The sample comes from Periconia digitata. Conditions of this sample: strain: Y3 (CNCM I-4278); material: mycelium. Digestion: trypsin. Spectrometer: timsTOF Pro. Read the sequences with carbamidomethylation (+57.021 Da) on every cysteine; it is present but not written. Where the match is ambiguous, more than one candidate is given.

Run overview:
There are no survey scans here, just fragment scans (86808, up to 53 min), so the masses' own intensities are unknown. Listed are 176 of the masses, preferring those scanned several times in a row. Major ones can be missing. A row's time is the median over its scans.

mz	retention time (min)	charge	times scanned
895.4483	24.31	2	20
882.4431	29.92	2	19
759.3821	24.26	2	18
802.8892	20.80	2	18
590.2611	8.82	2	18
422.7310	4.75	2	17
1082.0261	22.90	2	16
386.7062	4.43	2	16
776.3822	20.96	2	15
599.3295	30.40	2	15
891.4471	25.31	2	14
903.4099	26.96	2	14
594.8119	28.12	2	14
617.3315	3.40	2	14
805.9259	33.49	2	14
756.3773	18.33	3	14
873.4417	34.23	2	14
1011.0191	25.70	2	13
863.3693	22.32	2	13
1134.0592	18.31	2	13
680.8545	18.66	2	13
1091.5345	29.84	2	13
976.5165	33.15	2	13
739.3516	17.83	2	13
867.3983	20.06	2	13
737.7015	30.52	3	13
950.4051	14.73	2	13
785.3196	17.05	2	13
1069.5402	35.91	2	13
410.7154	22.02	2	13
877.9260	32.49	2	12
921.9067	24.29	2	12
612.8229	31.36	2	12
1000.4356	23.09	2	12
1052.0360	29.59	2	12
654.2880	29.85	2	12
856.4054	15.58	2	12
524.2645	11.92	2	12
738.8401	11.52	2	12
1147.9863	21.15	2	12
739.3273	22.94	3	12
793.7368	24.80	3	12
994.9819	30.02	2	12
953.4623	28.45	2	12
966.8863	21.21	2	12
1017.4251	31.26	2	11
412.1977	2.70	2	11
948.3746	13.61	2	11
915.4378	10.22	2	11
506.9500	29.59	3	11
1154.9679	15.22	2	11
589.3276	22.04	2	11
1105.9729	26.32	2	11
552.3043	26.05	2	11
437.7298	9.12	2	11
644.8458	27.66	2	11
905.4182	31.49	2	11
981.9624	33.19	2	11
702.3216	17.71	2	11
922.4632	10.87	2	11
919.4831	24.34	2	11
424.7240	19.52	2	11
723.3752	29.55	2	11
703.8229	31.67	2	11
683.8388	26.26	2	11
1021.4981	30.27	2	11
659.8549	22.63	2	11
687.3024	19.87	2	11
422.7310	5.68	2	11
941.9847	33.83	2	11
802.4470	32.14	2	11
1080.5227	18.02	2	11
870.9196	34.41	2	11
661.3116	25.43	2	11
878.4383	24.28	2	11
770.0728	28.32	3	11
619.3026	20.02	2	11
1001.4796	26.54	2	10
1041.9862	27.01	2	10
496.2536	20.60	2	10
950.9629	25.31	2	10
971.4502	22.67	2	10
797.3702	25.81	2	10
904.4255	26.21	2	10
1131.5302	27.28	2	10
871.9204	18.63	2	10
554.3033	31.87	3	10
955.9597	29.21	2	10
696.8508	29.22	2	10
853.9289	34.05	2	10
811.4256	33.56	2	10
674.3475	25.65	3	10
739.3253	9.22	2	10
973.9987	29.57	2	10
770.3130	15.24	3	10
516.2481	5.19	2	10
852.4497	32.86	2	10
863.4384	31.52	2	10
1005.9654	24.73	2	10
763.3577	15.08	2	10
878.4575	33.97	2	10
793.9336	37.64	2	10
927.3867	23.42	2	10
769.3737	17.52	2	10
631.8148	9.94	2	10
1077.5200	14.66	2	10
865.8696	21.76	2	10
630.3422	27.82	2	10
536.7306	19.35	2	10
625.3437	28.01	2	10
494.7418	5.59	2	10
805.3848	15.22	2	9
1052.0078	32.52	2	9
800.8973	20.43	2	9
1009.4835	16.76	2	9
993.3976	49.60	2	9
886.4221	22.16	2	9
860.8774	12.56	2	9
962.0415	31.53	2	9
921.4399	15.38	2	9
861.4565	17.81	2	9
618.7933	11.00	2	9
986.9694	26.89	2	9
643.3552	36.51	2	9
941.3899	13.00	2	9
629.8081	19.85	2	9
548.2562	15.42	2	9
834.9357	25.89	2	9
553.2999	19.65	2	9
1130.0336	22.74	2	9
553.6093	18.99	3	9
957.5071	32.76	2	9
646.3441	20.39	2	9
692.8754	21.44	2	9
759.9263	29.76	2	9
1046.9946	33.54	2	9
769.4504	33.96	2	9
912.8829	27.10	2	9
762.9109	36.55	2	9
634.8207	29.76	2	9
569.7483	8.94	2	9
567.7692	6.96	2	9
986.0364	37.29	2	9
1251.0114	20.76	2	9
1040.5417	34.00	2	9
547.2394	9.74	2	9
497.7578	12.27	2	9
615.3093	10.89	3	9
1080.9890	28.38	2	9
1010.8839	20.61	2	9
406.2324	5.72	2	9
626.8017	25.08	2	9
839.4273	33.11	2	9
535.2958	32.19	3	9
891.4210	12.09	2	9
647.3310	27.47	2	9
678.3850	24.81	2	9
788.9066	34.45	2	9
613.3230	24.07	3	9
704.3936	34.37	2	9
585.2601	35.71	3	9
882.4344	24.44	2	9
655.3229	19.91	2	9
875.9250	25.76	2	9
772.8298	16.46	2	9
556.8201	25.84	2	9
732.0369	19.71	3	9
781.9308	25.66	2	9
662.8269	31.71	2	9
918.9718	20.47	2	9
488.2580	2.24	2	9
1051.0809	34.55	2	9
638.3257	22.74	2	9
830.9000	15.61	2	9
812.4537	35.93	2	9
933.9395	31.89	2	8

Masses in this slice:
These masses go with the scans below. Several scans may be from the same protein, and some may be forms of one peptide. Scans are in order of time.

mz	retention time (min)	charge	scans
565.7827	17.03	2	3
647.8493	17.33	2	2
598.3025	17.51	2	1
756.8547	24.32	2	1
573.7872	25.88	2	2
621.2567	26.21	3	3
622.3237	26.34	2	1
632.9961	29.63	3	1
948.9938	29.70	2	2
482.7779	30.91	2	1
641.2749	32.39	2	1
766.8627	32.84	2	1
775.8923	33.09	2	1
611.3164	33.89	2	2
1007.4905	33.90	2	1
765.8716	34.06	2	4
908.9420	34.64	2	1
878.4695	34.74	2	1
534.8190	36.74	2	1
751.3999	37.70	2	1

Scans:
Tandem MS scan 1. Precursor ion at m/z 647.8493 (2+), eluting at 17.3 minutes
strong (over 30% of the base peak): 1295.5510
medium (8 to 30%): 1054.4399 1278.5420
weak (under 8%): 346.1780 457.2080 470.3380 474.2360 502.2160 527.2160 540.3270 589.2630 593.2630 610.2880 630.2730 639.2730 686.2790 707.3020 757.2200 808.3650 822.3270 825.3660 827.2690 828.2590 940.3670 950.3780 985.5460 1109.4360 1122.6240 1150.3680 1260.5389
Peptide: TAHN[+0.9840]ETVAPLLK (50%) or something unlisted (50%)
Peak assignments:
y4	470.3380
y9	985.5460
y10 +H	1122.6240
b8	825.3660

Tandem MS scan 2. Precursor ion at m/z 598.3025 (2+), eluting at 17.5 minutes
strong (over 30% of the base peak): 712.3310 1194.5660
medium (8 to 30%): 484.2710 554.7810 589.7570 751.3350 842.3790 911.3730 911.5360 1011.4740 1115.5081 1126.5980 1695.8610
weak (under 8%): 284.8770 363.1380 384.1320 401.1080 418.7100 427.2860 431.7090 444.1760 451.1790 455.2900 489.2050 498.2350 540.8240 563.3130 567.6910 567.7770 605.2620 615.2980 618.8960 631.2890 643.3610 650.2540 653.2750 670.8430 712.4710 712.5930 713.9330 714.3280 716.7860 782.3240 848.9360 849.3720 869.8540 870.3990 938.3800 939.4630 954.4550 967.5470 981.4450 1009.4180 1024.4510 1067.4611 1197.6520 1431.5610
Peptide: ALGLEPGPNGDR (30%) or something unlisted (70%)
Peak assignments:
y7	712.3310
y9 +LE	954.4550
y10 +G	1011.4740
b5	484.2710
y4-NH3	444.1760
b6-H2O	563.3130

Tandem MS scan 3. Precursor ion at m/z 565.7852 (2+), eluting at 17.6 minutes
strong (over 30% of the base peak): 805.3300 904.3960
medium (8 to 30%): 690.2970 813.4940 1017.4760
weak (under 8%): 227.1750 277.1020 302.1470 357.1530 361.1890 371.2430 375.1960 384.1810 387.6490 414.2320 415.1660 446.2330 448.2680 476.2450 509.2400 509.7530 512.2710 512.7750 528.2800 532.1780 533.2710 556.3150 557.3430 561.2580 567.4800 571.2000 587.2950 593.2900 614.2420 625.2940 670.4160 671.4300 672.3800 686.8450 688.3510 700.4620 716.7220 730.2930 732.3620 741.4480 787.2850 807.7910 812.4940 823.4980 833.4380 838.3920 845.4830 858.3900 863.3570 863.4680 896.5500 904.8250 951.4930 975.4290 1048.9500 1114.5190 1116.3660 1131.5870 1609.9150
Peptide: LIVDEDAEAR (99%)
Peak assignments:
y3 +EAR	375.1960
y4 +A	446.2330
y5 +D	561.2580
y6 +E	690.2970
y7 +D	805.3300
y8 +V	904.3960
y9 +I	1017.4760
y9++	509.2400
b2 +LI	227.1750

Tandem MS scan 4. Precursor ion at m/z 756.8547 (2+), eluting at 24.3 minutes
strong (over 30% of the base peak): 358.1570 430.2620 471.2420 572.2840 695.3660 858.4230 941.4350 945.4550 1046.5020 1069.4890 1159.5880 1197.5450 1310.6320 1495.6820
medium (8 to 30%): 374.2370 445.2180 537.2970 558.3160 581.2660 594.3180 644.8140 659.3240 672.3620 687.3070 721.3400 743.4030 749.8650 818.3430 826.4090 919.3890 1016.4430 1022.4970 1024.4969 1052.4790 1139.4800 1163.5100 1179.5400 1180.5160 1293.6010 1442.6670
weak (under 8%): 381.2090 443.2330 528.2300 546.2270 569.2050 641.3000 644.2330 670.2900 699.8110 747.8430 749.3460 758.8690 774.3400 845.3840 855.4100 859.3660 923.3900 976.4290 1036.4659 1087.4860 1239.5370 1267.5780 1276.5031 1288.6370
Peptide: AMLQQDMTGYVQK (99%)
Peak assignments:
y3 +VQK	374.2370
y4 +Y	537.2970
y5 +G	594.3180
y6 +T	695.3660
y7 +M	826.4090
y8 +D	941.4350
y9 +Q	1069.4890
y10 +Q	1197.5450
y11 +L	1310.6320
y12++ +M	721.3400
b5	572.2840
b6 +D	687.3070
b7 +M	818.3430
b8 +T	919.3890
b9 +G	976.4290
b10 +Y	1139.4800
y9-NH3	1052.4790
y10-H2O	1179.5400
y10-NH3	1180.5160
y11-NH3	1293.6010
b6-NH3	670.2900
prec-H2O++	747.8430

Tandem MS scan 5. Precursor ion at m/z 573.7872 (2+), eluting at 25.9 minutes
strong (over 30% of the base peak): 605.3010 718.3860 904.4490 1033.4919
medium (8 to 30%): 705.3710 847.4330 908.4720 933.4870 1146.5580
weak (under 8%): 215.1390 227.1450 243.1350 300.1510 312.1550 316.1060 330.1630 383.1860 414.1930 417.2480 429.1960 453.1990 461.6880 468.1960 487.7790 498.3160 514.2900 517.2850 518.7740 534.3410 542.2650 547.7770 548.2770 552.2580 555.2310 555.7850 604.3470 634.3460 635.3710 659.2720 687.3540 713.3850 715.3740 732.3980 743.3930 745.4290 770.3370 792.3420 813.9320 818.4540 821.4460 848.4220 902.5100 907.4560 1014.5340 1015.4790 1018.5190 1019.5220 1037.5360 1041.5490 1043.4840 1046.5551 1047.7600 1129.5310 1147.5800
Peptide: IEGELGMEIR (99%)
Peak assignments:
y3 +EIR	417.2480
y4 +M	548.2770
y5 +G	605.3010
y6 +L	718.3860
y7 +E	847.4330
y8 +G	904.4490
y9 +E	1033.4919
b2 +IE	243.1350
b3 +G	300.1510
b4 +E	429.1960
y9-H2O	1015.4790
a2	215.1390

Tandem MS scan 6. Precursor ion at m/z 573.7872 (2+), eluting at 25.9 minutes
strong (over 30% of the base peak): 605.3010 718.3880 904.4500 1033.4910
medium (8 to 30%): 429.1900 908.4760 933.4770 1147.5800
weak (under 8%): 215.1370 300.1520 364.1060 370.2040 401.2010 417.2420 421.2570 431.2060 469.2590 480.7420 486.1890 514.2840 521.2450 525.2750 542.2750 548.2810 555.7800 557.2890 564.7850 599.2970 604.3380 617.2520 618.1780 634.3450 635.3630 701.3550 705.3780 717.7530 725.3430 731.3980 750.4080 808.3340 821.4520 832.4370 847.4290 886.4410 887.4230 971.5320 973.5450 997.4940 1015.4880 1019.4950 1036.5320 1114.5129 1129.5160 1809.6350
The same precursor as scan 5 and at about the same time. Recurring here: scan 5's b4, y3, y4, y5, y6, y7, y8 and y9.
Peptide: IEGELGMEIR (99%)
Peak assignments:
y3 +EIR	417.2420
y4 +M	548.2810
y5 +G	605.3010
y6 +L	718.3880
y7 +E	847.4290
y8 +G	904.4500
y9 +E	1033.4910
b3 +IEG	300.1520
b4 +E	429.1900
b5 +L	542.2750
b6 +G	599.2970
y6-NH3	701.3550
y8-H2O	886.4410
y8-NH3	887.4230
y9-H2O	1015.4880
a2	215.1370
a4	401.2010
a5	514.2840
prec-H2O++	564.7850

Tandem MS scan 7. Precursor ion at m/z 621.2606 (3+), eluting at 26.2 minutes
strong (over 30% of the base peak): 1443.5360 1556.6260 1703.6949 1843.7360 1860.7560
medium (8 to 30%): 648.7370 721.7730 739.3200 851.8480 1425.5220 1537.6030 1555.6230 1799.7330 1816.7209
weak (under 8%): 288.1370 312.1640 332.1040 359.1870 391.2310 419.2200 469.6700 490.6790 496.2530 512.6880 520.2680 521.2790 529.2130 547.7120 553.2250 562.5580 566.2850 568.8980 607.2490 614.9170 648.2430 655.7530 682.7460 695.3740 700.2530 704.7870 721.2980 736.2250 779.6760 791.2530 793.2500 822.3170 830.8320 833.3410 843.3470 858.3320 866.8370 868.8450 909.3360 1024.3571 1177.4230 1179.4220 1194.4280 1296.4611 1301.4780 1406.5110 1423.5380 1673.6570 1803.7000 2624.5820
Peptide: unassigned

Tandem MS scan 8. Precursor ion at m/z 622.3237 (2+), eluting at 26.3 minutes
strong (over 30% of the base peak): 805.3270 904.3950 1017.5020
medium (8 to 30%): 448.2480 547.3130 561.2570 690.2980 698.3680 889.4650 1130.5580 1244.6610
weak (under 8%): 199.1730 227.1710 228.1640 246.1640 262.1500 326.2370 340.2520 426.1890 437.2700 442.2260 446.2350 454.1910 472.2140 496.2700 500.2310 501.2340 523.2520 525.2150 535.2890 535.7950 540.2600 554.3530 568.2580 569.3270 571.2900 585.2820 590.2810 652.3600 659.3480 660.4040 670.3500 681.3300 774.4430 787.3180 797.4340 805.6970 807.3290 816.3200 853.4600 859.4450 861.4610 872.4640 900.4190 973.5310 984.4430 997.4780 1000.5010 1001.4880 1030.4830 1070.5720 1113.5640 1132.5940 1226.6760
Against scan 3, this peptide measures about 113.08 Da heavier. Recurring here: that scan's b2, y4, y5, y6, y7 and y8. Moved by the same mass: that scan's y9 to 1130.5580 (y10 here).
Peptide: LLIVDEDAEAR (99%)
Peak assignments:
y4	446.2350
y5 +D	561.2570
y6 +E	690.2980
y7 +D	805.3270
y8 +V	904.3950
y10 +LI	1130.5580
b2 +LL	227.1710
b3 +I	340.2520
b5 +VD	554.3530
y7-H2O	787.3180
y9-H2O++	500.2310
Probable co-eluting peptide: LIEDNIVSVSR (2+, m/z 622.84): y2 262.1500, y4 448.2480, y5 547.3130, b5 585.2820, y6 660.4040, b6 698.3680, y7 774.4430, b7 797.4340, y8 889.4650, b10 1070.5720

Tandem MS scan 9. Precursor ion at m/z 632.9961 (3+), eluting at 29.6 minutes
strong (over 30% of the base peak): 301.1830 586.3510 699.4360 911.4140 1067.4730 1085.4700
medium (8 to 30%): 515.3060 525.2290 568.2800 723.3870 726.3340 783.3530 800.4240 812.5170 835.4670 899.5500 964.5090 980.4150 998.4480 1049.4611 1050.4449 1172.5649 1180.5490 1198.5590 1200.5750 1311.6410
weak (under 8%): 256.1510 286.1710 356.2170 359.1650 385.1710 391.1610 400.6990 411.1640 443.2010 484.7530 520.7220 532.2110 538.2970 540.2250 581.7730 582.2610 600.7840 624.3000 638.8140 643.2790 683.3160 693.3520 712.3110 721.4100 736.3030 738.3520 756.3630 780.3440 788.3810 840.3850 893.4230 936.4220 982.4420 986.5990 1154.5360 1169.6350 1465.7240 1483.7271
Peptide: AFSHPWGQSSIIATIPGK (99%)
Peak assignments:
y3 +PGK	301.1830
y5 +TI	515.3060
y6 +A	586.3510
y7 +I	699.4360
y8 +I	812.5170
y9 +S	899.5500
y10 +S	986.5990
b4	443.2010
b6 +PW	726.3340
b7 +G	783.3530
b8 +Q	911.4140
b9 +S	998.4480
b10 +S	1085.4700
b11 +I	1198.5590
b12 +I	1311.6410
b14 +AT	1483.7271
b9-H2O	980.4150
b10-H2O	1067.4730
b11-H2O	1180.5490
b13-NH3++	683.3160
b14-H2O	1465.7240
int(PWGQSS)	643.2790

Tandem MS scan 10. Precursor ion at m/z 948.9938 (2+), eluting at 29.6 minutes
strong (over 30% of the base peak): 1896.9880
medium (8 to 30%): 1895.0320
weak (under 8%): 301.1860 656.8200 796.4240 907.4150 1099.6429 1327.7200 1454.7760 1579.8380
Peptide: AFSHPWGQSSIIATIPGK (60%) or something unlisted (40%)
Peak assignments:
y3 +PGK	301.1860
y14	1454.7760
y15++ +H	796.4240
prec	1896.9880

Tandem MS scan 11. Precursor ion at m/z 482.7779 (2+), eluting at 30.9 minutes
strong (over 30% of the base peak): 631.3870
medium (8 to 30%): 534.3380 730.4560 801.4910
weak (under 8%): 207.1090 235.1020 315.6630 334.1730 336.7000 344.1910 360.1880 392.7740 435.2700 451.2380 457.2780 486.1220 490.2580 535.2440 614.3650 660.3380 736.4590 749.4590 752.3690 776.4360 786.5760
Peptide: YAVPVFIR (99%)
Peak assignments:
y3 +FIR	435.2700
y4 +V	534.3380
y5 +P	631.3870
y6 +V	730.4560
y7 +A	801.4910
b3 +YAV	334.1730
y5-NH3	614.3650
a2	207.1090
int(PVFI)	457.2780

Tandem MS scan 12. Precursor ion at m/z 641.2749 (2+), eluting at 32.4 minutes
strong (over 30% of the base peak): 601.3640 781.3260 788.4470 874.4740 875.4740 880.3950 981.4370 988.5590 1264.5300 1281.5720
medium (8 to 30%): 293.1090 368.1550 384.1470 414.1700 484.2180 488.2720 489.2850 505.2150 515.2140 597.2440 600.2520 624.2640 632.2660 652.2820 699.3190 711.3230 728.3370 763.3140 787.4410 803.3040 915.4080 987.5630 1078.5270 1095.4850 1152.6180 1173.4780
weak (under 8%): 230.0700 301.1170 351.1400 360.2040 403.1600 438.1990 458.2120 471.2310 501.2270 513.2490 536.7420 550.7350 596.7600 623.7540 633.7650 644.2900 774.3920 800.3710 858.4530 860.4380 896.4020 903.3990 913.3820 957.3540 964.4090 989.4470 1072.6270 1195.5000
Peptide: ADNTVEFHWY (99%)
Peak assignments:
y2 +WY	368.1550
y3 +H	505.2150
y4 +F	652.2820
y5 +E	781.3260
y6 +V	880.3950
y7 +T	981.4370
y8 +N	1095.4850
b3 +ADN	301.1170
b5 +TV	501.2270
b9++	550.7350
y5-H2O	763.3140
y9-H2O++	596.7600
y9-NH3++	597.2440
b4-H2O	384.1470
prec-H2O++	632.2660
int(EFHW)	600.2520

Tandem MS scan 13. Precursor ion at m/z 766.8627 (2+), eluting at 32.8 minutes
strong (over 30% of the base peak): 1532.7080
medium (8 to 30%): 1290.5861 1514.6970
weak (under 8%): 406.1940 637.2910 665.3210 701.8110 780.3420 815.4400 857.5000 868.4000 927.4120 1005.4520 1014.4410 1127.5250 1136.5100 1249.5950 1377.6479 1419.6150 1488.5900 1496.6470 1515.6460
Peptide: IEYLSFDHMLQH (99%)
Peak assignments:
y5	665.3210
y6 +D	780.3420
y7 +F	927.4120
y8 +S	1014.4410
y9 +L	1127.5250
y10 +Y	1290.5861
y11 +E	1419.6150
b3 +IEY	406.1940
b7	868.4000
b8 +H	1005.4520
b9 +M	1136.5100
b10 +L	1249.5950
b11 +Q	1377.6479
y10-NH3++	637.2910
y11-NH3++	701.8110
prec	1532.7080

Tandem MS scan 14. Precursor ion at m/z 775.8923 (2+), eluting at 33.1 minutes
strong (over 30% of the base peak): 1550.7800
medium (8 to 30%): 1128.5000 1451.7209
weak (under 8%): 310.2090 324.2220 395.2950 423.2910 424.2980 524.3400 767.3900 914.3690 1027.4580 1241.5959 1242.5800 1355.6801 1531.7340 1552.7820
Peptide: VPLITIDDESFSSK (90%)
Peak assignments:
y8	914.3690
y9 +I	1027.4580
y10 +T	1128.5000
y11 +I	1241.5959
y13 +PL	1451.7209
b3 +VPL	310.2090
b4 +I	423.2910
b5 +T	524.3400
prec-NH3++	767.3900
prec	1550.7800

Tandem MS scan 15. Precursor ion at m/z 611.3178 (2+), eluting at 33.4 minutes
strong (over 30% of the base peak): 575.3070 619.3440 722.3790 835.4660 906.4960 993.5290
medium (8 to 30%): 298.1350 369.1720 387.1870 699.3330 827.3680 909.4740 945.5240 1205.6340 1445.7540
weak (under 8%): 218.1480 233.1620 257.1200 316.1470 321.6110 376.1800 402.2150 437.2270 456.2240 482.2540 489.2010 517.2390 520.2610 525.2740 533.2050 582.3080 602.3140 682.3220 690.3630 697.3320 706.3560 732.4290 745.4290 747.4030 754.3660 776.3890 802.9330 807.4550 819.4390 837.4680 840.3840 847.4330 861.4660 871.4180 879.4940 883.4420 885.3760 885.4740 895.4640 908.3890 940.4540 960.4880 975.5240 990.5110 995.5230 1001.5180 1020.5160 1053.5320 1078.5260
Peptide: DLSALFTQQAK (99%)
Peak assignments:
y2 +AK	218.1480
y5 +TQQ	575.3070
y6 +F	722.3790
y7 +L	835.4660
y8 +A	906.4960
y9 +S	993.5290
b3 +DLS	316.1470
b4 +A	387.1870
y9-H2O	975.5240
b3-H2O	298.1350
b4-H2O	369.1720
b5-H2O	482.2540
prec-H2O++	602.3140
int(QQ)	257.1200

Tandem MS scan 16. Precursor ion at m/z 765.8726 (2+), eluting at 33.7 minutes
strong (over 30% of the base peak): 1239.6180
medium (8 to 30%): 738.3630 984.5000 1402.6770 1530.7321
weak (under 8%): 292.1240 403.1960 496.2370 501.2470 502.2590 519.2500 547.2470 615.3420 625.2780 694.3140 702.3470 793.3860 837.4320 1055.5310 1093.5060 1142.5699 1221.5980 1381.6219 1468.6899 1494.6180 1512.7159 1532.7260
Peptide: AGYPSAFVIESDFK (99%)
Peak assignments:
y4	496.2370
y5 +E	625.2780
y6 +I	738.3630
y7 +V	837.4320
y8 +F	984.5000
y9 +A	1055.5310
y10 +S	1142.5699
y11 +P	1239.6180
y12 +Y	1402.6770
b3 +AGY	292.1240
b6 +PSA	547.2470
b7 +F	694.3140
b8 +V	793.3860
y11-H2O	1221.5980
a6	519.2500
prec	1530.7321
int(PSAF)	403.1960
int(PSAFV)	502.2590
int(PSAFVI)	615.3420

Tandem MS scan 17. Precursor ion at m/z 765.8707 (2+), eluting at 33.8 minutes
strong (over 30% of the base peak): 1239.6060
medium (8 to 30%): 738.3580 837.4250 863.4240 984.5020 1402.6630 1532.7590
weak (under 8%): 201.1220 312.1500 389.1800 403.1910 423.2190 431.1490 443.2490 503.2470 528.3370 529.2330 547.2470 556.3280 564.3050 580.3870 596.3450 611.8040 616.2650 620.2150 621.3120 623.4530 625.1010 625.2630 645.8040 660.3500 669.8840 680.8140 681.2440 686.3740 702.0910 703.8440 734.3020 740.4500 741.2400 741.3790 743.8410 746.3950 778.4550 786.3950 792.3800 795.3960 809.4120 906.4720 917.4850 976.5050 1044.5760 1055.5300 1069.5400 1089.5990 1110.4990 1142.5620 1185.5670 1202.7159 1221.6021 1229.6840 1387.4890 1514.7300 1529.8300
Same precursor as scan 16 and at about the same time. The peaks in common include that scan's b6, y6, y7, y8, y9, y10, y11 and y12.
Peptide: AGYPSAFVIESDFK (99%)
Peak assignments:
y6	738.3580
y7 +V	837.4250
y8 +F	984.5020
y9 +A	1055.5300
y10 +S	1142.5620
y11 +P	1239.6060
y12 +Y	1402.6630
b4	389.1800
b6 +SA	547.2470
b9 +FVI	906.4720
y11-H2O	1221.6021
y11-NH3++	611.8040
b6-H2O	529.2330
int(PSAF)	403.1910
Probable co-eluting peptide: ESILLIASENVTSR (2+, m/z 766.42): b4 443.2490, b5 556.3280, b7 740.4500, y7 792.3800

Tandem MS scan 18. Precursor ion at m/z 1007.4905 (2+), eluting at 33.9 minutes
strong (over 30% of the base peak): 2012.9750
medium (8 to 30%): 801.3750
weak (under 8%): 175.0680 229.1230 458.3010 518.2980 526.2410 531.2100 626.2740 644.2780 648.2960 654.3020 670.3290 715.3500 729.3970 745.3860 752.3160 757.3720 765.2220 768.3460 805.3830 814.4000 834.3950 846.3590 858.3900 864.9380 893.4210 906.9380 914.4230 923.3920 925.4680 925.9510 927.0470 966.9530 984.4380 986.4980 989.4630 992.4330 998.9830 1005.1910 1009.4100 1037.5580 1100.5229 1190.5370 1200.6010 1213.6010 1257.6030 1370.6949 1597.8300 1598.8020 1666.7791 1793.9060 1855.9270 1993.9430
Peptide: SAEEGGLLGSQAIFQSYEK (99%)
Peak assignments:
y4	526.2410
y5 +Q	654.3020
y6 +F	801.3750
y10	1200.6010
y11 +G	1257.6030
y12 +L	1370.6949
y15 +GGL	1597.8300
y17 +EE	1855.9270
b6	531.2100
b7 +L	644.2780
b8 +L	757.3720
b9 +G	814.4000
b12 +SQA	1100.5229
b13 +I	1213.6010
b7-H2O	626.2740
prec-NH3++	998.9830

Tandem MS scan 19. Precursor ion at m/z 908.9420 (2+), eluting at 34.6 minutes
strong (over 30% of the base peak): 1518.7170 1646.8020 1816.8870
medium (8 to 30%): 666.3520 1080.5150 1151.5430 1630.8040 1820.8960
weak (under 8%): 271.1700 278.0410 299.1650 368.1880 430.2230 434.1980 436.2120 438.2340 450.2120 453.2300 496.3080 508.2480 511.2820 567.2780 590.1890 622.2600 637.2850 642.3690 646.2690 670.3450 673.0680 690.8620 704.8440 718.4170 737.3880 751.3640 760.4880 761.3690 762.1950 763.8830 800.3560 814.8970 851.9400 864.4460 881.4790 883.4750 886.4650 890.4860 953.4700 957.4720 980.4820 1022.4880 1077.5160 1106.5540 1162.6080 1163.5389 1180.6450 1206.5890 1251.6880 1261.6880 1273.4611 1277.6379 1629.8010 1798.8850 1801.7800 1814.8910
Peptide: AVQPGNVATDLLGMSTDK (80%) or something unlisted (20%)
Peak assignments:
y4	450.2120
y7 +LGM	751.3640
y8 +L	864.4460
y10 +TD	1080.5150
y11 +A	1151.5430
y15	1518.7170
y16 +Q	1646.8020
b3 +AVQ	299.1650
b6 +PGN	567.2780
b7 +V	666.3520
b8 +A	737.3880
b10 +TD	953.4700
y16-NH3	1629.8010
y16-H2O++	814.8970
b5-NH3	436.2120
b12-NH3	1162.6080
a3	271.1700
prec	1816.8870
int(PGNV)	368.1880

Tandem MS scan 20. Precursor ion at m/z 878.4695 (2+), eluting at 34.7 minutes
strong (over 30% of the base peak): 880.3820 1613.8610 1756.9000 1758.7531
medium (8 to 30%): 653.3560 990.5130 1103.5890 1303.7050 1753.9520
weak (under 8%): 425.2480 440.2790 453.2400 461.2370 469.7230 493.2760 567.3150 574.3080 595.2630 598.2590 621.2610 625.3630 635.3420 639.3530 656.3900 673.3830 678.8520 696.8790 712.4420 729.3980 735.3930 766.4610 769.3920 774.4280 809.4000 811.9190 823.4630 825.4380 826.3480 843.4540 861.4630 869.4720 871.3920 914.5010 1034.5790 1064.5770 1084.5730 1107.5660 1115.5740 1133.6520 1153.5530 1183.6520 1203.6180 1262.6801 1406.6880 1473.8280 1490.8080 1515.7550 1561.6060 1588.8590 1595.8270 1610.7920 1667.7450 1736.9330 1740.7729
Peptide: AAPNVTVIESTVNDVVK (90%)
Peak assignments:
y5	574.3080
y6 +V	673.3830
y7 +T	774.4280
y8 +S	861.4630
y9 +E	990.5130
y10 +I	1103.5890
y12 +TV	1303.7050
y15 +PNV	1613.8610
b5	453.2400
b7 +TV	653.3560
y8-H2O	843.4540
b7-H2O	635.3420
a5	425.2480
a7	625.3630
prec-H2O++	869.4720

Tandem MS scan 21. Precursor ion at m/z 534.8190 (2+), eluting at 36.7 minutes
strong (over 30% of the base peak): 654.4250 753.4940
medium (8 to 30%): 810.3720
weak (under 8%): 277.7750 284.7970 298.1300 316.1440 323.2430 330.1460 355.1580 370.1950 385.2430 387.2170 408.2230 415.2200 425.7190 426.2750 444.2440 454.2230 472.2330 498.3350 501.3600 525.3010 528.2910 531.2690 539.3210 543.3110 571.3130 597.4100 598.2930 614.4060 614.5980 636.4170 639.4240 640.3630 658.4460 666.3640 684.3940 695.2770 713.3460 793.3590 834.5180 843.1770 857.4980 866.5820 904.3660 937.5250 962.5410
Peptide: DSLVGVLLPR (99%)
Peak assignments:
y4	498.3350
y5 +V	597.4100
y6 +G	654.4250
y7 +V	753.4940
y8 +L	866.5820
b3 +DSL	316.1440
b4 +V	415.2200
b5 +G	472.2330
b6 +V	571.3130
b7 +L	684.3940
b5-H2O	454.2230
a5	444.2440
a6	543.3110

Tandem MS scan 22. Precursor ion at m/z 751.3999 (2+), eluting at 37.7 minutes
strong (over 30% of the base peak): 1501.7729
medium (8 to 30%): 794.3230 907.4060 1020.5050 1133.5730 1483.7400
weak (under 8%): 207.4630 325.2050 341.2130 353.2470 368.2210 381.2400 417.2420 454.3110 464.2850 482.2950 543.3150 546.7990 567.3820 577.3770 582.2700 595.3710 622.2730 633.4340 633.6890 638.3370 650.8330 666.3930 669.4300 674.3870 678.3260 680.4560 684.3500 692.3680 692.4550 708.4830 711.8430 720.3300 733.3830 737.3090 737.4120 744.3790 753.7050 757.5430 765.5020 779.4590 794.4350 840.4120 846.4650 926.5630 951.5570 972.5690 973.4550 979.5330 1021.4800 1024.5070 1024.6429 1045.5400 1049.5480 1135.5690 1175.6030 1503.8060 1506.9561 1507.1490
Peptide: TPGLIILGDAMNMR (90%)
Peak assignments:
y5	622.2730
y6 +D	737.3090
y7 +G	794.3230
y8 +L	907.4060
y9 +I	1020.5050
y10 +I	1133.5730
b5	482.2950
b6 +I	595.3710
b8 +LG	765.5020
b10 +DA	951.5570
y13-NH3++	692.3680
b5-H2O	464.2850
b6-H2O	577.3770
a6	567.3820
prec	1501.7729

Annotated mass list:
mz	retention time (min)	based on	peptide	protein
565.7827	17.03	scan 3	LIVDEDAEAR	Very long-chain fatty acid transport protein (A0A9W4XQ36)
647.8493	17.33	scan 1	TAHN[+0.9840]ETVAPLLK (uncertain)	Peptide hydrolase (A0A9W4UIE8), if the peptide is right
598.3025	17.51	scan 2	ALGLEPGPNGDR (only a guess)	Very long-chain fatty acid transport protein (A0A9W4XQ36), if the peptide is right
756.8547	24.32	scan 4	AMLQQDMTGYVQK	Peptide hydrolase (A0A9W4UIE8)
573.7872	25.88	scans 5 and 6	IEGELGMEIR	Very long-chain fatty acid transport protein (A0A9W4XQ36)
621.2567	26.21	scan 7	unknown	-
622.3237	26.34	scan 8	LLIVDEDAEAR	Very long-chain fatty acid transport protein (A0A9W4XQ36)
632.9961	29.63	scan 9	AFSHPWGQSSIIATIPGK	Peptide hydrolase (A0A9W4UIE8)
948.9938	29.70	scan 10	AFSHPWGQSSIIATIPGK (uncertain)	Peptide hydrolase (A0A9W4UIE8), if the peptide is right
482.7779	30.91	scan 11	YAVPVFIR	Very long-chain fatty acid transport protein (A0A9W4XQ36)
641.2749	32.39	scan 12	ADNTVEFHWY	Peptide hydrolase (A0A9W4UIE8)
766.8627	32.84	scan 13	IEYLSFDHMLQH	Peptide hydrolase (A0A9W4UIE8)
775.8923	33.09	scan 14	VPLITIDDESFSSK	Carrier domain-containing protein (A0A9W4XGY4)
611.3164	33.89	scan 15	DLSALFTQQAK	Carrier domain-containing protein (A0A9W4XGY4)
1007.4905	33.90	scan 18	SAEEGGLLGSQAIFQSYEK	Peptide hydrolase (A0A9W4UIE8)
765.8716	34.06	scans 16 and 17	AGYPSAFVIESDFK	Peptide hydrolase (A0A9W4UIE8)
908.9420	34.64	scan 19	AVQPGNVATDLLGMSTDK (uncertain)	Carrier domain-containing protein (A0A9W4XGY4), if the peptide is right
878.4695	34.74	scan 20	AAPNVTVIESTVNDVVK	Squalene monooxygenase (A0A9W4XME7)
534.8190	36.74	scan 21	DSLVGVLLPR	Carrier domain-containing protein (A0A9W4XGY4)
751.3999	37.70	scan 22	TPGLIILGDAMNMR	Squalene monooxygenase (A0A9W4XME7)

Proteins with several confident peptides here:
- Scans 3, 5, 6, 8 and 11: 4 peptides of Very long-chain fatty acid transport protein (PDIGIT_LOCUS12688, A0A9W4XQ36). These scans cover residues 155-165, 175-184 and 560-567 of its 658 residues. Scan 2 may belong here too.
- Scans 4, 9, 12, 13, 16, 17 and 18: 6 peptides of Peptide hydrolase (PDIGIT_LOCUS10256, A0A9W4UIE8). These scans cover residues 156-173, 228-256, 263-275, 330-343 and 356-367 of its 384 residues. Scans 1 and 10 may belong here too.
- Scans 14, 15 and 21: 3 peptides of Carrier domain-containing protein (PDIGIT_LOCUS1168, A0A9W4XGY4). These scans cover residues 25-35, 74-83 and 139-152 of its 1301 residues. Scan 19 may belong here too.
- Scans 20 and 22: 2 peptides of Squalene monooxygenase (PDIGIT_LOCUS10420, A0A9W4XME7). These scans cover residues 170-186 and 337-350 of its 510 residues.